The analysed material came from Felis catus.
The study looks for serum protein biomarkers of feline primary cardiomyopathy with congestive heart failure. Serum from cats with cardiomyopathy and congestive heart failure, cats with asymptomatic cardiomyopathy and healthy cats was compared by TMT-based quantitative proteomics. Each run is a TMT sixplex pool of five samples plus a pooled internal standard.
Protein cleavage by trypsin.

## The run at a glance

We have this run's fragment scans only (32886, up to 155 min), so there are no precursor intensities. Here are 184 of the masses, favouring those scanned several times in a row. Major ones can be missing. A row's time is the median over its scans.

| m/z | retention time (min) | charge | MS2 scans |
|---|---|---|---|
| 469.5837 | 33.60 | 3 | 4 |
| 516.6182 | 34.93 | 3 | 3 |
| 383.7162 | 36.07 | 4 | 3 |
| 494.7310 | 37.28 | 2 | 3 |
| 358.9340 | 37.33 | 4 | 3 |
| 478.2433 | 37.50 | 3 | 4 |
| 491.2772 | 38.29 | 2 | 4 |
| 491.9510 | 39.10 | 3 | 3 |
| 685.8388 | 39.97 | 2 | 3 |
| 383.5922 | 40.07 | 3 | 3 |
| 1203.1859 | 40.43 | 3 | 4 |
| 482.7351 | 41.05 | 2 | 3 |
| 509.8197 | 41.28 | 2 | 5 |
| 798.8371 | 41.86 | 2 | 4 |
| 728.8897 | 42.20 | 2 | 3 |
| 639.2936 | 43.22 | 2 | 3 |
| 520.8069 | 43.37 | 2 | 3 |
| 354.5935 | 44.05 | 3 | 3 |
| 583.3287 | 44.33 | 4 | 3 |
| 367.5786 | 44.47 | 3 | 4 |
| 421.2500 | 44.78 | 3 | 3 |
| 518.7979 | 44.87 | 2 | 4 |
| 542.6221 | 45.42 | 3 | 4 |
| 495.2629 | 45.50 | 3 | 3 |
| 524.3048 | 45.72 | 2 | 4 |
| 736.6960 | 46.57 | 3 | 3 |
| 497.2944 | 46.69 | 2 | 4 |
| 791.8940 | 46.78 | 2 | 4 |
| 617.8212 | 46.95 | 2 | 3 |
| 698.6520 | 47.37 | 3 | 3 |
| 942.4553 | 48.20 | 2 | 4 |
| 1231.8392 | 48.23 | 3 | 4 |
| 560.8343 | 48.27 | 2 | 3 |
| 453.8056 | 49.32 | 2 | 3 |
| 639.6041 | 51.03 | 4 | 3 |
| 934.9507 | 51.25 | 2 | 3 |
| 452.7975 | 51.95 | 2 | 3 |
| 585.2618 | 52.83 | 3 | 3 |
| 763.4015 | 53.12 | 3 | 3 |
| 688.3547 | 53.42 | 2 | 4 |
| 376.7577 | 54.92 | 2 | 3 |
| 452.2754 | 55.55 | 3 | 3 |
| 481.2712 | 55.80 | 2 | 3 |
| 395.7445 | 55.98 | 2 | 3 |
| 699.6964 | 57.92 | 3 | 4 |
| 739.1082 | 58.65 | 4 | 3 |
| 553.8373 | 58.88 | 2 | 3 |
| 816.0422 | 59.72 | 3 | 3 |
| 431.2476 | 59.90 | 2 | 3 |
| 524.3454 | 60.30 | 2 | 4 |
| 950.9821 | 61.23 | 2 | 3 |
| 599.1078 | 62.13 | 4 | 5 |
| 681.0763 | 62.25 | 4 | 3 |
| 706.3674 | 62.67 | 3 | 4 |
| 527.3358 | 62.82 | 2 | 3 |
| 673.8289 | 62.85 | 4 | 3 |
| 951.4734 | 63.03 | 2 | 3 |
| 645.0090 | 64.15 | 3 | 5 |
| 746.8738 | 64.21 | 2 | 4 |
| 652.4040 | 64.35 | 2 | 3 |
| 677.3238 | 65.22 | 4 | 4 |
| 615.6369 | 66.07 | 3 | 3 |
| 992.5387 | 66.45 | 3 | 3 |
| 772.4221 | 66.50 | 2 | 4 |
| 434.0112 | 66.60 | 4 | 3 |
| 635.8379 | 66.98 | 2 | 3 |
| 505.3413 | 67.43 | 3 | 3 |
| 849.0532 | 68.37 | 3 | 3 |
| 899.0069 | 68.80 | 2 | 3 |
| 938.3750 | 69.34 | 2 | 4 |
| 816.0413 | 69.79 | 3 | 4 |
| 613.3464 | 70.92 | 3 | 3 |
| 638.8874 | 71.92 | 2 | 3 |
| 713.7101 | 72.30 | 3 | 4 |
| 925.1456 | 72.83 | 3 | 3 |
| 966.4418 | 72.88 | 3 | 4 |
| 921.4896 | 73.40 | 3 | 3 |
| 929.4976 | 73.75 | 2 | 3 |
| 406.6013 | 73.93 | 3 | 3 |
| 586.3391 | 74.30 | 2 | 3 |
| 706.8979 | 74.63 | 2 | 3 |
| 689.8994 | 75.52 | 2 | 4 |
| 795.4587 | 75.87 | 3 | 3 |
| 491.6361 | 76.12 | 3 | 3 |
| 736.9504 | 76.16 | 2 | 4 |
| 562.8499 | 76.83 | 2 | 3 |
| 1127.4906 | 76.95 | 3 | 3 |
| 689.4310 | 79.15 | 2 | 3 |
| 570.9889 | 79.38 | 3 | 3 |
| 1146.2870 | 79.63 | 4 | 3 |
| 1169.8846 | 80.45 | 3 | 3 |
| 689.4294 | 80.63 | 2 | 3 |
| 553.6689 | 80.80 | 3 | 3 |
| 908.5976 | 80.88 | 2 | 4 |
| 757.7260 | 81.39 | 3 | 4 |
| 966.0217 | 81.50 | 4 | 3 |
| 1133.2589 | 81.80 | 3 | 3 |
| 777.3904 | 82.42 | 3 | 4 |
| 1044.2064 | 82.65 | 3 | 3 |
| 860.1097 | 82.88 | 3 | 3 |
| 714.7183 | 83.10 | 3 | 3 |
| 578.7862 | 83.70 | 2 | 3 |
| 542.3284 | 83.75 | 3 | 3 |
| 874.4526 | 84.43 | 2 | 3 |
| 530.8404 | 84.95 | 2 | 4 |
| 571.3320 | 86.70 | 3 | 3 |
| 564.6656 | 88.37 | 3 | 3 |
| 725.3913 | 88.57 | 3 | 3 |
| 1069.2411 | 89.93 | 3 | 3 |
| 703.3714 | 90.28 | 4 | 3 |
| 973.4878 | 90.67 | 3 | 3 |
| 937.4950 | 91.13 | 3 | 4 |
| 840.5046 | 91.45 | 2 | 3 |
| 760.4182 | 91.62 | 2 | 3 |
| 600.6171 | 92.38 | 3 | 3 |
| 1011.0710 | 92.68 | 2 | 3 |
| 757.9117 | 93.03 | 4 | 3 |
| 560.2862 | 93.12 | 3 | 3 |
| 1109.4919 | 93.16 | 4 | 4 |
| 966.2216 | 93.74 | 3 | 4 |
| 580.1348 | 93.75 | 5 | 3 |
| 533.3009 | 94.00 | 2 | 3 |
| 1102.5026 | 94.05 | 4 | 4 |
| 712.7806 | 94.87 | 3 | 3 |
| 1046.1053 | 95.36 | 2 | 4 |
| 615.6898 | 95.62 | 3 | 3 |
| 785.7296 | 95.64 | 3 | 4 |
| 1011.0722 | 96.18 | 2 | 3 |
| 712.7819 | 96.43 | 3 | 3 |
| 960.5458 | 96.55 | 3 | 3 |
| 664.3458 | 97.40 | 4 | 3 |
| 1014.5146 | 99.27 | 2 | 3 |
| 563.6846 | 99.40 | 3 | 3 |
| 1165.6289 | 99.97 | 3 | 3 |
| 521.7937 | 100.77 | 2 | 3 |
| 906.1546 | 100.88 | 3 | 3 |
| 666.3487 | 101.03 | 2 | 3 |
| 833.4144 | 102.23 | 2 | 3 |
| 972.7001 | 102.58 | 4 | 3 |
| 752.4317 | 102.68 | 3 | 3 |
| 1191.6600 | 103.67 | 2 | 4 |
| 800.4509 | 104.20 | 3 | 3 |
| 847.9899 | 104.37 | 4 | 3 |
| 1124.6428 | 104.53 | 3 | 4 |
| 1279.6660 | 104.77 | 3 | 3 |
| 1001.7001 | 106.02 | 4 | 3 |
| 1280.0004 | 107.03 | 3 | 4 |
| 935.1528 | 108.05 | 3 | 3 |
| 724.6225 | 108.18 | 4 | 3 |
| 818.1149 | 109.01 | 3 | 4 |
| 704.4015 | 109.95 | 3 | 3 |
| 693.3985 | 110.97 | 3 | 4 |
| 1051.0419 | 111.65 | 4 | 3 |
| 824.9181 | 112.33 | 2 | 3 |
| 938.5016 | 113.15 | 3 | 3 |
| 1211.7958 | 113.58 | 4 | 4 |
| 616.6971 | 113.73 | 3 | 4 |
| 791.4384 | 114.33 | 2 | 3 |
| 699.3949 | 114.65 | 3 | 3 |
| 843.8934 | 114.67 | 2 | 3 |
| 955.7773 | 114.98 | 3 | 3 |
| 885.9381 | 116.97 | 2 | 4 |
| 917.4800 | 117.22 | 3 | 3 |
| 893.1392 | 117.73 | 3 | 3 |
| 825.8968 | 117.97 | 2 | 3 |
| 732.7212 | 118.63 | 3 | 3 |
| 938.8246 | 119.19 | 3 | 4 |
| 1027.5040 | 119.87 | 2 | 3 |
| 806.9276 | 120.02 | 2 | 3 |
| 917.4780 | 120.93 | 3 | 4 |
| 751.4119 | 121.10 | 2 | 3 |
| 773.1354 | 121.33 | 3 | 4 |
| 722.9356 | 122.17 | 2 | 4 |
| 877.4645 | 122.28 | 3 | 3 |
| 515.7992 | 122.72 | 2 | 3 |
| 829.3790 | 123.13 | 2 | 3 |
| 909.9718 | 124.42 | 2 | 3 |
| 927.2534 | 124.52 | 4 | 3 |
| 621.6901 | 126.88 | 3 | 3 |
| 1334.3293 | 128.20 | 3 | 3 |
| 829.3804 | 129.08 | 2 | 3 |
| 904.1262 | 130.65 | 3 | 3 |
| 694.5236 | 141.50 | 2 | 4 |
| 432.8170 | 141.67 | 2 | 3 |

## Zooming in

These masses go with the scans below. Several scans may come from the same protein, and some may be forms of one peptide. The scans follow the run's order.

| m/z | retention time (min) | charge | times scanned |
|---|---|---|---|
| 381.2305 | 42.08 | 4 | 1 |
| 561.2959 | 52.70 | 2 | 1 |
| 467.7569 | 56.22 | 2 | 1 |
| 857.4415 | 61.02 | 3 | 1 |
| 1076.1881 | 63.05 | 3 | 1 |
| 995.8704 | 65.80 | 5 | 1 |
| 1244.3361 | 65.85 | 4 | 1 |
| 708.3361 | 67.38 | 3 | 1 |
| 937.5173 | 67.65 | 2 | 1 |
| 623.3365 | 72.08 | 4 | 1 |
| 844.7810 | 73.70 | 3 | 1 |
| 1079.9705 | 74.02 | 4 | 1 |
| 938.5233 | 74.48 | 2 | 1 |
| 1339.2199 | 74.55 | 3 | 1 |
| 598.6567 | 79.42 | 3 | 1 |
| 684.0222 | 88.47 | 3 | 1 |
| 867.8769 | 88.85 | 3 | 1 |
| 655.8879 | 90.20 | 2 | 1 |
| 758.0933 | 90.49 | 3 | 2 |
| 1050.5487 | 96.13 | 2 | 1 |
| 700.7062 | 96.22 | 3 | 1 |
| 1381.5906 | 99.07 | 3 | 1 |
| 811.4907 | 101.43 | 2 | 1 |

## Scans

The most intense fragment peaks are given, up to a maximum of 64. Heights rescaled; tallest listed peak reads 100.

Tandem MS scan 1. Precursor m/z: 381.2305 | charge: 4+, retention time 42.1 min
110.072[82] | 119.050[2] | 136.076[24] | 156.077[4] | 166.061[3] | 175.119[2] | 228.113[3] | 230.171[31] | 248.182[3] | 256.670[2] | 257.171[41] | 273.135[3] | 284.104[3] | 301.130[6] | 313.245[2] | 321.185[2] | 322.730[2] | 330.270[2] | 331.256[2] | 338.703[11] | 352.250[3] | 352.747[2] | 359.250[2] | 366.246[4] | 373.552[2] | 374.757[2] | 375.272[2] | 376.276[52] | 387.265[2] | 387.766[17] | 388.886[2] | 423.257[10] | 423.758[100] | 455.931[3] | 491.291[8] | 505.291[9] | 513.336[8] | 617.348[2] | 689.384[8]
Explained peaks:
376.28: y1 +K[TMT6plex]
513.34: y2 +H
257.17: y2^2+
338.70: y3^2+ +Y
322.73: b2^2+ +[TMT6plex]-K[TMT6plex]G
366.25: b3^2+ +S
423.76: b4^2+ +D
505.29: b5^2+ +Y
359.25: y1-NH3
273.14: int. YH-CO
301.13: int. YH
110.07: immonium H
136.08: immonium Y
230.17: whole tag
Ranking: {"[TMT6plex]-K[TMT6plex]GSDYHK[TMT6plex]": 0.98}
Protein: Complement factor B (CFB, A0ABI7YSR0)

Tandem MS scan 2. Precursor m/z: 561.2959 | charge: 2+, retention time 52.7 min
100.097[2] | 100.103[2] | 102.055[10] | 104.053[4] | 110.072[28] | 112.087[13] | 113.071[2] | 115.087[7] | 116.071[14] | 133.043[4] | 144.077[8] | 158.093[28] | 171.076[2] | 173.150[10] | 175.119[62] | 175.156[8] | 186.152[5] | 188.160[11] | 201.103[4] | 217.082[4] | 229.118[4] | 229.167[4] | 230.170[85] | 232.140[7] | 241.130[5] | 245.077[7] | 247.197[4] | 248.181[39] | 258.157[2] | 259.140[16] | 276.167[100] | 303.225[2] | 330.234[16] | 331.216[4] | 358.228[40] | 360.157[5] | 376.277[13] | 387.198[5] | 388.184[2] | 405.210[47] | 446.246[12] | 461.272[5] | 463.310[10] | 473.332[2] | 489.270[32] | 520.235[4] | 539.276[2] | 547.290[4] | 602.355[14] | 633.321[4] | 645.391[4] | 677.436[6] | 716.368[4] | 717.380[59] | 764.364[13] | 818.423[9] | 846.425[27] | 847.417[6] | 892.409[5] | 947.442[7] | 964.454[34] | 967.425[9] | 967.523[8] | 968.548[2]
Explained peaks:
175.12: y1 +R
276.17: y2 +T
405.21: y3 +E
520.24: y4 +D
633.32: y5 +L
764.36: y6 +M
358.23: b1 +[TMT6plex]-Q
489.27: b2 +M
602.36: b3 +L
717.38: b4 +D
846.43: b5 +E
158.09: y1-NH3
258.16: y2-H2O
259.14: y2-NH3
387.20: y3-H2O
388.18: y3-NH3
330.23: a1
461.27: a2
217.08: int. DE-CO
229.12: int. LD
245.08: int. DE
360.16: int. MLD
102.06: immonium E
104.05: immonium M
112.09: immonium R-NH3
230.17: whole tag
Ranking: {"[TMT6plex]-QMLDETR": 0.99}
Protein: Complement factor B (CFB, A0ABI7YSR0)

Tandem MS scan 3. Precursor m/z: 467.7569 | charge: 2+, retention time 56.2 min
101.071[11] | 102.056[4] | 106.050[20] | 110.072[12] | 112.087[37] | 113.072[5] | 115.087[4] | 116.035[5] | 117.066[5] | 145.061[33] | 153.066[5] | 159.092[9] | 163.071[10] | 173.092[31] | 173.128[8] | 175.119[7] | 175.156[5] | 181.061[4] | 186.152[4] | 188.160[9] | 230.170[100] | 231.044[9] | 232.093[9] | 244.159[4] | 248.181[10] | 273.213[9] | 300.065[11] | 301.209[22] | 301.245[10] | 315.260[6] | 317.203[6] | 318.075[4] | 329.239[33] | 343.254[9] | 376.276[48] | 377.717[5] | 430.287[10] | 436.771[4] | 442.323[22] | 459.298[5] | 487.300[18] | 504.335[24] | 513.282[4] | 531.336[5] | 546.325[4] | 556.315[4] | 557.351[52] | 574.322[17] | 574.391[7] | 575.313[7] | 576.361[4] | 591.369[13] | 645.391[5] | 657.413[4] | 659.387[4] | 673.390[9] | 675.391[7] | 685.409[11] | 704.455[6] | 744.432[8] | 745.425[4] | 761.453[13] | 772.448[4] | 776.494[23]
Explained peaks:
106.05: y1 +S
163.07: y2 +G
329.24: b1 +[TMT6plex]-V
442.32: b2 +I
557.35: b3 +D
685.41: b4 +Q
772.45: b5 +S
145.06: y2-H2O
232.09: y3-H2O
301.25: a1
657.41: a4
101.07: immonium Q
230.17: whole tag
Ranking: {"[TMT6plex]-VIDQSGS": 0.98}
Protein: Prothrombin (F2, A0ABI7XSQ2)

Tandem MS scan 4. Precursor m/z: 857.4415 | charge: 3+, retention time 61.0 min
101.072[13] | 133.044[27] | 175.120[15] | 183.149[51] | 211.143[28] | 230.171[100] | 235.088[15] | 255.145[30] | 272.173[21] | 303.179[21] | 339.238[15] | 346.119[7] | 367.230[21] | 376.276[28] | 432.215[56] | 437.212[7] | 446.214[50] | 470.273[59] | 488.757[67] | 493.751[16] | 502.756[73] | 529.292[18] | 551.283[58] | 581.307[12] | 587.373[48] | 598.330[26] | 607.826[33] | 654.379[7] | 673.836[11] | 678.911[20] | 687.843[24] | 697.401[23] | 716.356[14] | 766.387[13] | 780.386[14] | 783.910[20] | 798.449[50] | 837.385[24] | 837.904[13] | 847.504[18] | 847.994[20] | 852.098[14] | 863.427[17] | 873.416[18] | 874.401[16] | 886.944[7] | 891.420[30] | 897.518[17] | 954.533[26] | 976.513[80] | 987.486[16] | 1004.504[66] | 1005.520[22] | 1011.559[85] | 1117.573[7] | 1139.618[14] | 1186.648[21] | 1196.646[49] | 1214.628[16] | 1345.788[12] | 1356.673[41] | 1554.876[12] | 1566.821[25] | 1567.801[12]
Explained peaks:
175.12: y1 +R
272.17: y2 +P
470.27: y4 +PT
598.33: y5 +Q
697.40: y6 +V
798.45: y7 +T
897.52: y8 +V
954.53: y9 +G
1011.56: y10 +G
1139.62: y11 +Q
1196.65: y12 +G
1356.67: y13 +C[Carbamidomethyl]
1566.82: y15 +PI
783.91: y15^2+
891.42: b5
446.21: b5^2+
1004.50: b6 +I
502.76: b6^2+
551.28: b7^2+ +P
1214.63: b8 +I
607.83: b8^2+
687.84: b9^2+ +C[Carbamidomethyl]
716.36: b10^2+ +G
780.39: b11^2+ +Q
886.94: b14^2+ +GGV
255.15: y2-NH3
581.31: y5-NH3
873.42: b5-H2O
874.40: b5-NH3
437.21: b5-H2O^2+
987.49: b6-NH3
493.75: b6-H2O^2+
863.43: a5
976.51: a6
1186.65: a8
183.15: int. IP-CO
211.14: int. IP
346.12: int. C[Carbamidomethyl]GQ
101.07: immonium Q
133.04: immonium C(cam)
230.17: whole tag
Ranking: {"[TMT6plex]-REEC[Carbamidomethyl]SIPIC[Carbamidomethyl]GQGGVTVQPTPR": 0.99}
Protein: Prothrombin (F2, A0ABI7XSQ2)

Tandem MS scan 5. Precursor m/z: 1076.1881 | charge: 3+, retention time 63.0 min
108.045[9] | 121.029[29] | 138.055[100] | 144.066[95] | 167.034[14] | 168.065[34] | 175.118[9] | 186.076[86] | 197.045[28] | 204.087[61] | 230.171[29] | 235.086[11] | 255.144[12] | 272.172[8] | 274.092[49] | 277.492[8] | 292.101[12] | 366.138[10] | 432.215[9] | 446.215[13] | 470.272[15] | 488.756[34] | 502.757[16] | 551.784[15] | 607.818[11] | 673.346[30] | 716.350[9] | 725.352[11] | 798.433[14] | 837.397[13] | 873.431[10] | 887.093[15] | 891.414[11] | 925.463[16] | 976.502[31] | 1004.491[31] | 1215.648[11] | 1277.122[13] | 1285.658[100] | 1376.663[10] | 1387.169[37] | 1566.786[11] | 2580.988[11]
Explained peaks:
175.12: y1 +R
272.17: y2 +P
470.27: y4 +PT
798.43: y7 +TVQ
1566.79: y15
891.41: b5
446.22: b5^2+
1004.49: b6 +I
502.76: b6^2+
607.82: b8^2+ +PI
716.35: b10^2+ +C[Carbamidomethyl]G
837.40: b13^2+ +QGG
255.14: y2-NH3
976.50: a6
138.06: HexNAc fragment
144.07: HexNAc fragment
168.07: HexNAc-2H2O
186.08: HexNAc-H2O
204.09: HexNAc
274.09: NeuAc-H2O
292.10: NeuAc
366.14: HexHexNAc
1285.66: Y0^2+
1387.17: Y1^2+
230.17: whole tag
Ranking: {"[TMT6plex]-REEC[Carbamidomethyl]SIPIC[Carbamidomethyl]GQGGVTVQPTPR plus O-linked sugar of composition HexNAc1Hex1NeuAc1 (+656.228 Da), site not determined": 0.90}
Protein: Prothrombin (F2, A0ABI7XSQ2)

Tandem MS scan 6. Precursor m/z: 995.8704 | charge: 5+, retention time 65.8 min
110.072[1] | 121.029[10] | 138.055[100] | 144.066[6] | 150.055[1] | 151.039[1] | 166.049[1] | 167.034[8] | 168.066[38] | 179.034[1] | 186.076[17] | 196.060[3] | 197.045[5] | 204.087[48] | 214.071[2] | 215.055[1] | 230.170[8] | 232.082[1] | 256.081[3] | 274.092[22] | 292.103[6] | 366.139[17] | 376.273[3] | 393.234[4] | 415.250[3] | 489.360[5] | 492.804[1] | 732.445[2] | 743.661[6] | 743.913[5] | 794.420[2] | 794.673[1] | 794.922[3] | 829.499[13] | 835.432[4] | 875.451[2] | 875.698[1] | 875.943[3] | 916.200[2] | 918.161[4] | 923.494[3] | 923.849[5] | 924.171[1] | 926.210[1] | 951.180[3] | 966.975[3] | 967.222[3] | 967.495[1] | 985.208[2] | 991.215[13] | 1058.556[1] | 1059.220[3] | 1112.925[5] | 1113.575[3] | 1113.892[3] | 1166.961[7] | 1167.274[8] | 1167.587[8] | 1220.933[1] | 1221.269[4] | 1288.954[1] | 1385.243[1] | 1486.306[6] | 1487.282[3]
Explained peaks:
376.27: y1 +K[TMT6plex]
489.36: y2 +L
732.45: y5 +GAD
829.50: y6 +P
415.25: y6^2+
393.23: b1 +[TMT6plex]-Y
492.80: b4^2+ +PHK[TMT6plex]
835.43: y13-H2O^2+
138.06: HexNAc fragment
144.07: HexNAc fragment
168.07: HexNAc-2H2O
186.08: HexNAc-H2O
204.09: HexNAc
274.09: NeuAc-H2O
292.10: NeuAc
366.14: HexHexNAc
743.66: Y1^4+
794.42: Y2^4+
875.45: Y4^4+
991.22: Y1^3+
1112.93: Y3^3+
1486.31: Y1^2+
110.07: immonium H
230.17: whole tag
743.91: Y1^4+ isotope
794.67: Y2^4+ isotope
794.92: Y2^4+ 2nd isotope
875.70: Y4^4+ isotope
875.94: Y4^4+ 2nd isotope
Ranking: {"[TMT6plex]-YPHK[TMT6plex]PEIN[Glycan:HexNAc4Hex5NeuAc2]YTTHPGADLK[TMT6plex] via the M+2 peak": 0.90}
Protein: Prothrombin (F2, A0ABI7XSQ2)

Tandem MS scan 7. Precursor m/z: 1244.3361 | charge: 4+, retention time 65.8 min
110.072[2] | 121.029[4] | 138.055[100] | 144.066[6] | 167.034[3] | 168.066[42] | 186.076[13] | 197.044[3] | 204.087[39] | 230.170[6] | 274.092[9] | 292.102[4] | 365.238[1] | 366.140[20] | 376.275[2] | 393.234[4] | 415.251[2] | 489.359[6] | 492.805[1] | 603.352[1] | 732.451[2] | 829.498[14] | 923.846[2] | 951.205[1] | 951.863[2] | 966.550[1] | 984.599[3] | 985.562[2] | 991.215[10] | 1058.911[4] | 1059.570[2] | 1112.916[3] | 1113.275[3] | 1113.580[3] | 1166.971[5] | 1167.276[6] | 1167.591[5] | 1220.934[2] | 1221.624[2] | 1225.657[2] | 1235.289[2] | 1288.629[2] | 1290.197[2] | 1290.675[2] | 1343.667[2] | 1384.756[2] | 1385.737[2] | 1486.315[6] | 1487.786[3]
Explained peaks:
376.28: y1 +K[TMT6plex]
489.36: y2 +L
732.45: y5 +GAD
829.50: y6 +P
415.25: y6^2+
966.55: y7 +H
393.23: b1 +[TMT6plex]-Y
984.60: b4 +PHK[TMT6plex]
492.81: b4^2+
365.24: a1
138.06: HexNAc fragment
144.07: HexNAc fragment
168.07: HexNAc-2H2O
186.08: HexNAc-H2O
204.09: HexNAc
274.09: NeuAc-H2O
292.10: NeuAc
366.14: HexHexNAc
991.22: Y1^3+
1058.91: Y2^3+
1112.92: Y3^3+
1384.76: Y0^2+
1486.32: Y1^2+
110.07: immonium H
230.17: whole tag
Ranking: {"[TMT6plex]-YPHK[TMT6plex]PEIN[Glycan:HexNAc4Hex5NeuAc2]YTTHPGADLK[TMT6plex] via the M+1 peak": 0.90}
Protein: Prothrombin (F2, A0ABI7XSQ2)

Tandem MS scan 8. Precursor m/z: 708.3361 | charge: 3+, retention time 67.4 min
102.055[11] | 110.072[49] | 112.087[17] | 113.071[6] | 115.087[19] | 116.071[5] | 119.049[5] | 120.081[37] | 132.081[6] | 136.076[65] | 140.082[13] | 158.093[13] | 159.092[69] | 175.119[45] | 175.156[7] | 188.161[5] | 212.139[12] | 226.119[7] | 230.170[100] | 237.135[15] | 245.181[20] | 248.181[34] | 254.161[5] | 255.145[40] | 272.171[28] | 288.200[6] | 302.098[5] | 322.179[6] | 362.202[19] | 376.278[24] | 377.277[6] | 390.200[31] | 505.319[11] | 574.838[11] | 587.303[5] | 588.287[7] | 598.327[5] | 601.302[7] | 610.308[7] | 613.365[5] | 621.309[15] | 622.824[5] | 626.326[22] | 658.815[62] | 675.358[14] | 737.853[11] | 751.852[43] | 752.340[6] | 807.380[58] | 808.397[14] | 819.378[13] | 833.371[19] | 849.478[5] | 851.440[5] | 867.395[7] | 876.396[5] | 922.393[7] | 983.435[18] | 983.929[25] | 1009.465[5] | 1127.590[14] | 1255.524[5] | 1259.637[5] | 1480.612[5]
Explained peaks:
175.12: y1 +R
272.17: y2 +P
621.31: y4 +YW
807.38: y6 +GE
922.39: y7 +N[Deamidated]
1255.52: y10 +GFE
867.40: y14^2+
390.20: b1 +[TMT6plex]-C[Carbamidomethyl]
322.18: b3^2+ +PR
601.30: b8^2+
658.82: b9^2+ +N[Deamidated]
751.85: b11^2+ +GE
833.37: b12^2+ +Y
158.09: y1-NH3
254.16: y2-H2O
255.15: y2-NH3
626.33: b3-NH3
851.44: b5-NH3
362.20: a1
226.12: int. PQ
302.10: int. EN[Deamidated]G
102.06: immonium E
112.09: immonium R-NH3
120.08: immonium F
136.08: immonium Y
159.09: immonium W
230.17: whole tag
Ranking: {"[TMT6plex]-C[Carbamidomethyl]PRPQGFEN[Deamidated]GEYWPR": 0.99}
Protein: Complement factor B (CFB, A0ABI7YSR0)

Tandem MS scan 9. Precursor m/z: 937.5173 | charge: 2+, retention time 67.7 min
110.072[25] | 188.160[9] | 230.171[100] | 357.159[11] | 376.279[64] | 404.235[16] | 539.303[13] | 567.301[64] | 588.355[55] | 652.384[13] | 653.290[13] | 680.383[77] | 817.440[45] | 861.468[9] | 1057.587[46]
Explained peaks:
376.28: y1 +K[TMT6plex]
588.36: y3 +PD
861.47: y5 +C[Carbamidomethyl]L
1057.59: y7 +PV
404.24: b2 +[TMT6plex]-SS
567.30: b3 +Y
680.38: b4 +I
817.44: b5 +H
539.30: a3
652.38: a4
357.16: int. PVC[Carbamidomethyl]
110.07: immonium H
230.17: whole tag
Ranking: {"[TMT6plex]-SSYIHPVC[Carbamidomethyl]LPDK[TMT6plex]": 0.99}
Protein: Prothrombin (F2, A0ABI7XSQ2)

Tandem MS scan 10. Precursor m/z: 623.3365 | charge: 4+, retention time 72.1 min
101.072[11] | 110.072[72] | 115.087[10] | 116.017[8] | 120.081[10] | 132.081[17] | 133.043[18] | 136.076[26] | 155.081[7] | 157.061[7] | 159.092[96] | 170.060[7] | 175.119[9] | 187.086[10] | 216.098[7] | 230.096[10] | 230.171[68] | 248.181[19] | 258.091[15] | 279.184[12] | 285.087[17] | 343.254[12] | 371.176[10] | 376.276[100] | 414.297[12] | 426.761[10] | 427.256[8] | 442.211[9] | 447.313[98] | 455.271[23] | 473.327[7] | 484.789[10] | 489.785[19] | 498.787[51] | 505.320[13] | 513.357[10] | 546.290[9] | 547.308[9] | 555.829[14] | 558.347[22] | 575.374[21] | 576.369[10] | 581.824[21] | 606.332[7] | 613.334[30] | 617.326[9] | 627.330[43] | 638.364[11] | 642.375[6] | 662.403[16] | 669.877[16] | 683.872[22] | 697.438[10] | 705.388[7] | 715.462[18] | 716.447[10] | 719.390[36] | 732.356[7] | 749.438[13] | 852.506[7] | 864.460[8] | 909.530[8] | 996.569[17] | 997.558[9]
Explained peaks:
376.28: y1 +K[TMT6plex]
447.31: y2 +A
575.37: y3 +Q
662.40: y4 +S
749.44: y5 +S
864.46: y6 +D
343.25: b1 +[TMT6plex]-L
513.36: b3 +AV
715.46: b5 +TT
852.51: b6 +H
426.76: b6^2+
909.53: b7 +G
455.27: b7^2+
996.57: b8 +S
498.79: b8^2+
627.33: b10^2+ +PC[Carbamidomethyl]
683.87: b11^2+ +L
719.39: b12^2+ +A
558.35: y3-NH3
697.44: b5-H2O
489.79: b8-H2O^2+
216.10: int. SQ
230.10: int. PC[Carbamidomethyl]-CO
258.09: int. PC[Carbamidomethyl]
371.18: int. PC[Carbamidomethyl]L
442.21: int. PC[Carbamidomethyl]LA
101.07: immonium Q
110.07: immonium H
133.04: immonium C(cam)
159.09: immonium W
230.17: whole tag
Ranking: {"[TMT6plex]-LAVTTHGSPC[Carbamidomethyl]LAWDSSQAK[TMT6plex] via the M+3 peak": 0.99}
Protein: Prothrombin (F2, A0ABI7XSQ2)

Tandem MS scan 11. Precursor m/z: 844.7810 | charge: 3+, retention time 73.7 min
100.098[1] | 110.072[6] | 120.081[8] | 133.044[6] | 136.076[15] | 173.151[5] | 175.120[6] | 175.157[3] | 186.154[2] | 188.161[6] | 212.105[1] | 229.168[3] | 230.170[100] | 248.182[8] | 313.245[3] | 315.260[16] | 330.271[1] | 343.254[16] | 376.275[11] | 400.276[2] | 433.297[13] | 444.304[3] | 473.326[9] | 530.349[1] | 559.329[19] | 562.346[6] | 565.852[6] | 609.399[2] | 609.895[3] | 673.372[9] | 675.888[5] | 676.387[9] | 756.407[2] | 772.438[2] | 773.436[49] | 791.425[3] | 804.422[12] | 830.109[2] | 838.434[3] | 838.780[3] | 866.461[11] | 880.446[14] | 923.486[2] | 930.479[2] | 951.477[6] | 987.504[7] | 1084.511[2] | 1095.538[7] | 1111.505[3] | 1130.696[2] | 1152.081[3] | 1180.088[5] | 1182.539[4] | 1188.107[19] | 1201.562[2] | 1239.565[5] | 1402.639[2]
Explained peaks:
376.28: y1 +K[TMT6plex]
433.30: y2 +G
562.35: y3 +E
676.39: y4 +N
773.44: y5 +P
1130.70: y6 +K[TMT6plex]
565.85: y6^2+
675.89: y8^2+ +GY
791.43: y10^2+ +C[Carbamidomethyl]A
930.48: y12^2+ +MF
987.50: y13^2+ +N
1095.54: y15^2+ +TD
343.25: b1 +[TMT6plex]-I
444.30: b2 +T
559.33: b3 +D
673.37: b4 +N
804.42: b5 +M
951.48: b6 +F
1111.51: b7 +C[Carbamidomethyl]
1182.54: b8 +A
1239.57: b9 +G
1402.64: b10 +Y
880.45: b11^2+ +K[TMT6plex]
756.41: y5-NH3
315.26: a1
923.49: a6
838.78: precursor-H2O^3+
212.11: int. PN
120.08: immonium F
133.04: immonium C(cam)
136.08: immonium Y
230.17: whole tag
Ranking: {"[TMT6plex]-ITDNMFC[Carbamidomethyl]AGYK[TMT6plex]PNEGK[TMT6plex]": 0.99}
Protein: Prothrombin (F2, A0ABI7XSQ2)

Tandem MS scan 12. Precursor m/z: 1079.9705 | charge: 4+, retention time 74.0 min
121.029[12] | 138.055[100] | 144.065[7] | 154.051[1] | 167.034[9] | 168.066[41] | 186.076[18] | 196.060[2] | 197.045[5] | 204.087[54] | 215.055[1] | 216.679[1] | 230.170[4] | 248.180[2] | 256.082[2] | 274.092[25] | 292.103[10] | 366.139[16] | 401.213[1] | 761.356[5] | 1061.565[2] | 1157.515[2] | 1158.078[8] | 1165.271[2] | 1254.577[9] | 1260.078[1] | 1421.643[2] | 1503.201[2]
Explained peaks:
401.21: y3 +PER
761.36: y6 +SC[Carbamidomethyl]I
1157.52: y10
1254.58: y11 +P
138.06: HexNAc fragment
144.07: HexNAc fragment
168.07: HexNAc-2H2O
186.08: HexNAc-H2O
204.09: HexNAc
274.09: NeuAc-H2O
292.10: NeuAc
366.14: HexHexNAc
1158.08: Y1^2+
1421.64: Y4^2+
230.17: whole tag
Ranking: {"[TMT6plex]-N[Glycan:HexNAc4Hex5NeuAc2]STVNLPPPSDSC[Carbamidomethyl]IPER": 0.90}
Protein: Prothrombin (F2, A0ABI7XSQ2)

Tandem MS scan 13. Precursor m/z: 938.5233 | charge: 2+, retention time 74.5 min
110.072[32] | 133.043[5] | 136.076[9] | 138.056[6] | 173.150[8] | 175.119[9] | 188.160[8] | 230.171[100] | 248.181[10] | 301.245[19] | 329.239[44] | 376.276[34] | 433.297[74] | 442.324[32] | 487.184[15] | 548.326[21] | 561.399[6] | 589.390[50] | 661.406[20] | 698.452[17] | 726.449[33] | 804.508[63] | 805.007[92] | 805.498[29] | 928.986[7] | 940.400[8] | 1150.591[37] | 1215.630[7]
Explained peaks:
376.28: y1 +K[TMT6plex]
433.30: y2 +G
548.33: y3 +N[Deamidated]
661.41: y4 +I
1150.59: y8
329.24: b1 +[TMT6plex]-V
442.32: b2 +L
589.39: b3 +F
726.45: b4 +H
1215.63: b8
805.50: b5-H2O
301.25: a1
561.40: a3
698.45: a4
110.07: immonium H
136.08: immonium Y
230.17: whole tag
Ranking: {"[TMT6plex]-VLFHPNYDIN[Deamidated]GK[TMT6plex]": 0.99}
Protein: Complement factor B (CFB, A0ABI7YSR0)

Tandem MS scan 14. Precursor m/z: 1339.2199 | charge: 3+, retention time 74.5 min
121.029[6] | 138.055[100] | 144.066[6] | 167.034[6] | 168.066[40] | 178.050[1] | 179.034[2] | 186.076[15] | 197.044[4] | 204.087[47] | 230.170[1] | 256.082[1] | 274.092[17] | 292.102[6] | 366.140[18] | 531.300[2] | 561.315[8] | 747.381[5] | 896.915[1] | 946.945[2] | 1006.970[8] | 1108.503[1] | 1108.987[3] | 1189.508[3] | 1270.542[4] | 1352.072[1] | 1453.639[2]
Explained peaks:
561.32: y4
747.38: y6 +AD
531.30: b3 +[TMT6plex]-VSD
138.06: HexNAc fragment
144.07: HexNAc fragment
168.07: HexNAc-2H2O
186.08: HexNAc-H2O
204.09: HexNAc
274.09: NeuAc-H2O
292.10: NeuAc
366.14: HexHexNAc
1006.97: Y1^2+
1108.50: Y2^2+
1189.51: Y3^2+
1270.54: Y4^2+
230.17: whole tag
Ranking: {"[TMT6plex]-VSDEN[Glycan:HexNAc4Hex5NeuAc2]SSDADWVTR via the M+1 peak": 0.90}
Protein: Complement factor B (CFB, A0ABI7YSR0)

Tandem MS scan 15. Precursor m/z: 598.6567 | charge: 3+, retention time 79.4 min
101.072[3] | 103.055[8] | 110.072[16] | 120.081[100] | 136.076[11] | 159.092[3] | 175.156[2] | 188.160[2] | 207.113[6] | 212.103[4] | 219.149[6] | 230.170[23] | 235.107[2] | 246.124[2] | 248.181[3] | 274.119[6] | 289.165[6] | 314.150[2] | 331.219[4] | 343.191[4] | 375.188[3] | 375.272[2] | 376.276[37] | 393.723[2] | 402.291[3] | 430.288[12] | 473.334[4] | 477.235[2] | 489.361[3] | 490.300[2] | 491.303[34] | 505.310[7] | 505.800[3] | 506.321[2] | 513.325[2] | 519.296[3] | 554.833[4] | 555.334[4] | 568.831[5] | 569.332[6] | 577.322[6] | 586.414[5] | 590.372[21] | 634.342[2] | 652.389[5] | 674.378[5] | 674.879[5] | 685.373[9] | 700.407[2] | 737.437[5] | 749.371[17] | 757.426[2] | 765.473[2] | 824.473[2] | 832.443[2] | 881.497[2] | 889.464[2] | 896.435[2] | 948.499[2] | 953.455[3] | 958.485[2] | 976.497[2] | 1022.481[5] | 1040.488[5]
Explained peaks:
101.07: immonium Q
136.08: immonium Y
159.09: immonium W
230.17: whole tag
Ranking: {"[TMT6plex]-LNGSAPIQVC[Carbamidomethyl]WYR via the M+1 peak": 0.60, "something unlisted": 0.40}
Protein: Titin (TTN, A0ABI8A553), if the peptide is right

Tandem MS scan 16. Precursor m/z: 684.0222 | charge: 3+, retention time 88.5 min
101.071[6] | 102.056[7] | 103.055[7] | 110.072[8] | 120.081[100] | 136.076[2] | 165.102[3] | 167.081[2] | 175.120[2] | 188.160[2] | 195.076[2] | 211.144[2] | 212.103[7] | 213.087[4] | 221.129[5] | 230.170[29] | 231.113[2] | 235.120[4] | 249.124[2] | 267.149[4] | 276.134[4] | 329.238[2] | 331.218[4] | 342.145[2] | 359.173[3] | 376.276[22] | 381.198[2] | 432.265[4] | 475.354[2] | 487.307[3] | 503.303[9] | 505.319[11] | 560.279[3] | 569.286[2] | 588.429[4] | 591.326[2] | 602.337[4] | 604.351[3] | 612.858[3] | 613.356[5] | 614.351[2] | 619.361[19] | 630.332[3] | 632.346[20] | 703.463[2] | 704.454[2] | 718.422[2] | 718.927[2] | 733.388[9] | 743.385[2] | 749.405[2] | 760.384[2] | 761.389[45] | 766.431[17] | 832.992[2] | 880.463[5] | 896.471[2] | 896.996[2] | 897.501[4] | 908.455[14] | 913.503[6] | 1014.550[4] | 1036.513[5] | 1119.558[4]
Explained peaks:
376.28: y1 +K[TMT6plex]
505.32: y2 +E
619.36: y3 +N
766.43: y4 +F
913.50: y5 +F
1014.55: y6 +T
331.22: b1 +[TMT6plex]-T
432.27: b2 +T
503.30: b3 +A
632.35: b4 +E
761.39: b5 +E
908.46: b6 +F
1036.51: b7 +Q
487.31: y2-H2O
602.34: y3-NH3
749.41: y4-NH3
896.47: y5-NH3
743.39: b5-H2O
1119.56: b8-H2O
604.35: a4
880.46: a6
221.13: int. TF-CO
231.11: int. TF-H2O
249.12: int. TF
276.13: int. FQ
101.07: immonium Q
102.06: immonium E
120.08: immonium F
230.17: whole tag
Ranking: {"[TMT6plex]-TTAEEFQTFFNEK[TMT6plex]": 0.99}
Protein: Prothrombin (F2, A0ABI7XSQ2)

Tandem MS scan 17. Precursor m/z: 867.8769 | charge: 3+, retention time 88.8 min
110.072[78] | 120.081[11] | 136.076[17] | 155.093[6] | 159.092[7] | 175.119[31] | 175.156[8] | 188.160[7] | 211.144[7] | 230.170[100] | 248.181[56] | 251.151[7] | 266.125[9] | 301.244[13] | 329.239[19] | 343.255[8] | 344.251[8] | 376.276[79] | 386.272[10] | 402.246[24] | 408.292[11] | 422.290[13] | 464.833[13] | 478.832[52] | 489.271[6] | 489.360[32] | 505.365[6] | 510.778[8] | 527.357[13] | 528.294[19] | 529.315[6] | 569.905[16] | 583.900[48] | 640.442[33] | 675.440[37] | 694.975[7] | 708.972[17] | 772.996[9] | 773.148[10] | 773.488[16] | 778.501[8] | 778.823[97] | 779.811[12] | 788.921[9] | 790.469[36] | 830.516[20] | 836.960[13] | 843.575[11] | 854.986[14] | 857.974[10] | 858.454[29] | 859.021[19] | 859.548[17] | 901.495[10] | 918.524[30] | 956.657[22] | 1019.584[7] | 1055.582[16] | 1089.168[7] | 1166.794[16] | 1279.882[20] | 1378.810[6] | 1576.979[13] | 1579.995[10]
Explained peaks:
376.28: y1 +K[TMT6plex]
489.36: y2 +I
773.49: y10^2+
830.52: y11^2+ +N
251.15: b2^2+ +[TMT6plex]-DR
1055.58: b7
528.29: b7^2+
230.17: whole tag
Ranking: {"[TMT6plex]-DRVVIENVGTK[TMT6plex]SELIIK[TMT6plex] via the M+1 peak": 0.45, "something unlisted": 0.55}
Protein: Titin (TTN, A0ABI8A553), if the peptide is right

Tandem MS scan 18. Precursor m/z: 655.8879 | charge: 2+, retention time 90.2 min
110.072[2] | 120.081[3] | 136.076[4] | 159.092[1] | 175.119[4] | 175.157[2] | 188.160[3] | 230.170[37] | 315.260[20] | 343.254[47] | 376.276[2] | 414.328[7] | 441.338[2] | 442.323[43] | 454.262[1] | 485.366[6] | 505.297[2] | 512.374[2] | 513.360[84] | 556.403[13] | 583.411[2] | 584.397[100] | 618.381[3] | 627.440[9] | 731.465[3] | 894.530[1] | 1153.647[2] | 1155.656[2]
Explained peaks:
175.12: y1 +R
505.30: b3 +[TMT6plex]-GFA
618.38: b4 +I
731.47: b5 +L
894.53: b6 +Y
120.08: immonium F
136.08: immonium Y
230.17: whole tag
Ranking: {"[TMT6plex]-GFAILYLER": 0.90}
Protein: Complement C8 gamma chain (C8G, A0ABI8AH58)

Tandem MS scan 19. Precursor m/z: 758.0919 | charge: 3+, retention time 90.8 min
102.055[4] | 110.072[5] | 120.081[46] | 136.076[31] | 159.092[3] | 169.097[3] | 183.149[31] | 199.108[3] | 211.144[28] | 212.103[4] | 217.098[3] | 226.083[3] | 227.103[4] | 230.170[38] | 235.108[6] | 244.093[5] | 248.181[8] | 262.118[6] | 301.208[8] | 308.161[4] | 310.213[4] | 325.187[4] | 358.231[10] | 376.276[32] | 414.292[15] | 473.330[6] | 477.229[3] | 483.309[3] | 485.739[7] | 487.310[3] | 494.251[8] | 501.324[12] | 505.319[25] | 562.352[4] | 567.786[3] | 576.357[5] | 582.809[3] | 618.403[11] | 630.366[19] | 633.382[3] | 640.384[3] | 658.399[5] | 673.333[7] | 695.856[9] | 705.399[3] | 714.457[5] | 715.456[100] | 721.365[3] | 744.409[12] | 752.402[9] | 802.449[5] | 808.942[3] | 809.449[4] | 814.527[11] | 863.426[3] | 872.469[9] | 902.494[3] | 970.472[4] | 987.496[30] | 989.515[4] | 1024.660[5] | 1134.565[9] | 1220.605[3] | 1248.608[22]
Explained peaks:
376.28: y1 +K[TMT6plex]
505.32: y2 +E
618.40: y3 +L
715.46: y4 +P
358.23: y4^2+
814.53: y5 +V
1024.66: y7 +PL
301.21: b1 +[TMT6plex]-A
414.29: b2 +L
501.32: b3 +S
630.37: b4 +E
744.41: b5 +N
872.47: b6 +Q
987.50: b7 +D
1134.57: b8 +F
1248.61: b9 +N
487.31: y2-H2O
483.31: b3-H2O
970.47: b7-NH3
473.33: a3
1220.61: a9
183.15: int. PL-CO
211.14: int. PL
212.10: int. NP
226.08: int. EN-H2O
244.09: int. EN
262.12: int. FN
310.21: int. PLV
325.19: int. NPL
102.06: immonium E
120.08: immonium F
230.17: whole tag
Ranking: {"[TMT6plex]-ALSENQDFNPLVPLEK[TMT6plex]": 0.99}
Protein: Prothrombin (F2, A0ABI7XSQ2)

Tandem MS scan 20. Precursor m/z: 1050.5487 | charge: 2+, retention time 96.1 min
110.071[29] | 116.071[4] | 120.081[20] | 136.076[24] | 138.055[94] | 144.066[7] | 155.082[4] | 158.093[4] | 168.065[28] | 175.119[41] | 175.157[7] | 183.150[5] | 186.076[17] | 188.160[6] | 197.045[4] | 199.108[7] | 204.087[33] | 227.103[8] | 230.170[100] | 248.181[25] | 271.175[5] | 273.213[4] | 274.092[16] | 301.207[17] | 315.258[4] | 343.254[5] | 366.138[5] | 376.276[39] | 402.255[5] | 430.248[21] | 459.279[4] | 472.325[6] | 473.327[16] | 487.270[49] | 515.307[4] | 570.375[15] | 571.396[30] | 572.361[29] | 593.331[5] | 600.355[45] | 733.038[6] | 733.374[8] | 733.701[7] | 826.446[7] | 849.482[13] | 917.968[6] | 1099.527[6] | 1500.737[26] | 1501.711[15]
Explained peaks:
175.12: y1 +R
472.33: y4 +ALI
571.40: y5 +V
849.48: y7 +YD
1500.74: y12
301.21: b1 +[TMT6plex]-A
430.25: b2 +E
487.27: b3 +G
600.36: b4 +I
826.45: b6 +PE
158.09: y1-NH3
271.18: y2-NH3
273.21: a1
402.26: a2
459.28: a3
572.36: a4
120.08: immonium F
136.08: immonium Y
230.17: whole tag
Ranking: {"[TMT6plex]-AEGIPEFYDYDVALIR": 0.99}
Protein: Complement factor B (CFB, A0ABI7YSR0)

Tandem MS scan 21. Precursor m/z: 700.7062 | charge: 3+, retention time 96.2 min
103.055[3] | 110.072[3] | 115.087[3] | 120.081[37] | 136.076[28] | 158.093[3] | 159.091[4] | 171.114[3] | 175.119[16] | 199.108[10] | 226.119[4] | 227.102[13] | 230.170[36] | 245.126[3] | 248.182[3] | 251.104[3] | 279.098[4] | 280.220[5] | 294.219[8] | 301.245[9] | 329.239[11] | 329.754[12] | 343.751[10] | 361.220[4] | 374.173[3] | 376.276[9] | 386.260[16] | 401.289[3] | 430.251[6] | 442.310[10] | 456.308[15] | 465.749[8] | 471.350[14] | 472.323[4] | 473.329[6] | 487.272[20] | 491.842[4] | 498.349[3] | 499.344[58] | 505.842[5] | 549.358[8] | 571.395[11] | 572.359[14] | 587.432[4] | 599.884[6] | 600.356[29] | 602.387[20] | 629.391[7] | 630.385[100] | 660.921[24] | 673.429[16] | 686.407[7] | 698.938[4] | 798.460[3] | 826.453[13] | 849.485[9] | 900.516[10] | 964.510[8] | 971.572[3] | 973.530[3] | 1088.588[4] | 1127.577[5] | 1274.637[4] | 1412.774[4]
Same neutral mass as scan 20, at another charge and at about the same time. The peaks in common include that scan's b2, b3, b4, b6, y1, y4, y5 and y7.
Explained peaks:
175.12: y1 +R
401.29: y3 +LI
472.32: y4 +A
571.40: y5 +V
849.49: y7 +YD
964.51: y8 +D
1127.58: y9 +Y
1274.64: y10 +F
430.25: b2 +[TMT6plex]-AE
487.27: b3 +G
600.36: b4 +I
826.45: b6 +PE
973.53: b7 +F
158.09: y1-NH3
572.36: a4
798.46: a6
374.17: int. PEF
120.08: immonium F
136.08: immonium Y
230.17: whole tag
Ranking: {"[TMT6plex]-AEGIPEFYDYDVALIR": 0.90}
Protein: Complement factor B (CFB, A0ABI7YSR0)

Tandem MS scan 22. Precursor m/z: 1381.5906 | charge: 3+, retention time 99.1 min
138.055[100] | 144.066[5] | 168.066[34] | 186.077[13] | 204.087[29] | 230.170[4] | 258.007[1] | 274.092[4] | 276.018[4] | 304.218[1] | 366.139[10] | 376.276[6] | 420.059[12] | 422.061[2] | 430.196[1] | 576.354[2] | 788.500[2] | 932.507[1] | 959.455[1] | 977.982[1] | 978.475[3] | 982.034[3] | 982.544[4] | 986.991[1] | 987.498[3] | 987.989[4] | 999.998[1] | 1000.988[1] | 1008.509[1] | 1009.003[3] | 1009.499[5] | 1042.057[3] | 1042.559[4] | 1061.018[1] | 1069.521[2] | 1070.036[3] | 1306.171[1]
Explained peaks: nothing assigned
Ranking: no reliable match

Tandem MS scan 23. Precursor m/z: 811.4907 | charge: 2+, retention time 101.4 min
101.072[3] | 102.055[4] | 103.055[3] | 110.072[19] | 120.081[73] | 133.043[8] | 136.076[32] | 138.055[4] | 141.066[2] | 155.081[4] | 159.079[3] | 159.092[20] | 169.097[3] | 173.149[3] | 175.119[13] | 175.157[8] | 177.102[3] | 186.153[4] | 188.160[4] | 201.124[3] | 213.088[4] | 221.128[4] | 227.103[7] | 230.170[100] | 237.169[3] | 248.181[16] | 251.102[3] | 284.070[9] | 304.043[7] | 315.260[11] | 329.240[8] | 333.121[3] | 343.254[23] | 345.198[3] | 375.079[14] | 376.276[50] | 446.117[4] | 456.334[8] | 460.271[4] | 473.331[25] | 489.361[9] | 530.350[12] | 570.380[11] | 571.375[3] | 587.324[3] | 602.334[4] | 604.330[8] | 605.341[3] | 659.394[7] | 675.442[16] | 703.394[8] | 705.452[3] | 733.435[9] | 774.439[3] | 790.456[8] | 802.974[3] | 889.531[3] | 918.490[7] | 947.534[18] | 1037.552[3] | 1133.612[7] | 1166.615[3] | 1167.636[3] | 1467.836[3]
Explained peaks:
376.28: y1 +K[TMT6plex]
489.36: y2 +I
675.44: y3 +W
790.46: y4 +D
889.53: y5 +V
343.25: b1 +[TMT6plex]-L
456.33: b2 +L
570.38: b3 +N
733.44: b4 +Y
947.53: b6 +VD
1133.61: b7 +W
315.26: a1
705.45: a4
802.97: precursor-NH3^2+
136.08: immonium Y
159.09: immonium W
230.17: whole tag
Ranking: {"[TMT6plex]-LLNYVDWIK[TMT6plex]": 0.99}
Protein: complement subcomponent C1r (C1R, A0ABI7YST5)

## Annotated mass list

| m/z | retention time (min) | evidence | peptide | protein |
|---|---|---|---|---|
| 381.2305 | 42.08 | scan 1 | [TMT6plex]-K[TMT6plex]GSDYHK[TMT6plex] | CFB |
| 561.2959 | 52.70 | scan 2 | [TMT6plex]-QMLDETR | CFB |
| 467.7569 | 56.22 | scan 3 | [TMT6plex]-VIDQSGS | Prothrombin (A0ABI7XSQ2) |
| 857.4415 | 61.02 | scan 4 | [TMT6plex]-REEC[Carbamidomethyl]SIPIC[Carbamidomethyl]GQGGVTVQPTPR | Prothrombin (A0ABI7XSQ2) |
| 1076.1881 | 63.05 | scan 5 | [TMT6plex]-REEC[Carbamidomethyl]SIPIC[Carbamidomethyl]GQGGVTVQPTPR + O-linked sugar of composition HexNAc1Hex1NeuAc1 (+656.228 Da) (site open) | Prothrombin (A0ABI7XSQ2) |
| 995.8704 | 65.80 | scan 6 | [TMT6plex]-YPHK[TMT6plex]PEIN[Glycan:HexNAc4Hex5NeuAc2]YTTHPGADLK[TMT6plex] via the M+2 peak | Prothrombin (A0ABI7XSQ2) |
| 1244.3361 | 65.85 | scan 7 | [TMT6plex]-YPHK[TMT6plex]PEIN[Glycan:HexNAc4Hex5NeuAc2]YTTHPGADLK[TMT6plex] via the M+1 peak | Prothrombin (A0ABI7XSQ2) |
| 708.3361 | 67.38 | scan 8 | [TMT6plex]-C[Carbamidomethyl]PRPQGFEN[Deamidated]GEYWPR | CFB |
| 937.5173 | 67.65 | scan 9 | [TMT6plex]-SSYIHPVC[Carbamidomethyl]LPDK[TMT6plex] | Prothrombin (A0ABI7XSQ2) |
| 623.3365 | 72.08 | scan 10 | [TMT6plex]-LAVTTHGSPC[Carbamidomethyl]LAWDSSQAK[TMT6plex] via the M+3 peak | Prothrombin (A0ABI7XSQ2) |
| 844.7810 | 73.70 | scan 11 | [TMT6plex]-ITDNMFC[Carbamidomethyl]AGYK[TMT6plex]PNEGK[TMT6plex] | Prothrombin (A0ABI7XSQ2) |
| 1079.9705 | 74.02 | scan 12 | [TMT6plex]-N[Glycan:HexNAc4Hex5NeuAc2]STVNLPPPSDSC[Carbamidomethyl]IPER | Prothrombin (A0ABI7XSQ2) |
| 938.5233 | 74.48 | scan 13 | [TMT6plex]-VLFHPNYDIN[Deamidated]GK[TMT6plex] | CFB |
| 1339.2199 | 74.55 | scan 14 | [TMT6plex]-VSDEN[Glycan:HexNAc4Hex5NeuAc2]SSDADWVTR via the M+1 peak | CFB |
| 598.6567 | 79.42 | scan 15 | [TMT6plex]-LNGSAPIQVC[Carbamidomethyl]WYR via the M+1 peak (uncertain) | TTN, if the peptide is right |
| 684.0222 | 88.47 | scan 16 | [TMT6plex]-TTAEEFQTFFNEK[TMT6plex] | Prothrombin (A0ABI7XSQ2) |
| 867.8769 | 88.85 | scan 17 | [TMT6plex]-DRVVIENVGTK[TMT6plex]SELIIK[TMT6plex] via the M+1 peak (only a guess) | TTN, if the peptide is right |
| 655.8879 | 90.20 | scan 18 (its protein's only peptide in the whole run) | [TMT6plex]-GFAILYLER | C8G (rests on one peptide) |
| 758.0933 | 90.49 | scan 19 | [TMT6plex]-ALSENQDFNPLVPLEK[TMT6plex] | Prothrombin (A0ABI7XSQ2) |
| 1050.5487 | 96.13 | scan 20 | [TMT6plex]-AEGIPEFYDYDVALIR | CFB |
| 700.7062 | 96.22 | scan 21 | [TMT6plex]-AEGIPEFYDYDVALIR | CFB |
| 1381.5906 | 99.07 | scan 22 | no label | - |
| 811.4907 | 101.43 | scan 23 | [TMT6plex]-LLNYVDWIK[TMT6plex] | C1R |

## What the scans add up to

- Scans 1, 2, 8, 13, 14, 20 and 21: 6 peptides of Complement factor B (CFB, A0ABI7YSR0). These scans cover residues 103-117, 324-337, 467-473, 486-492, 553-564 and 566-581 of its 767 residues.
- Scans 3, 4, 5, 6, 7, 9, 10, 11, 12, 16 and 19: 9 peptides of Prothrombin (F2, A0ABI7XSQ2). These scans cover residues 137-154, 179-199, 202-218, 226-260, 315-327, 475-486, 544-559 and 616-622 of its 622 residues.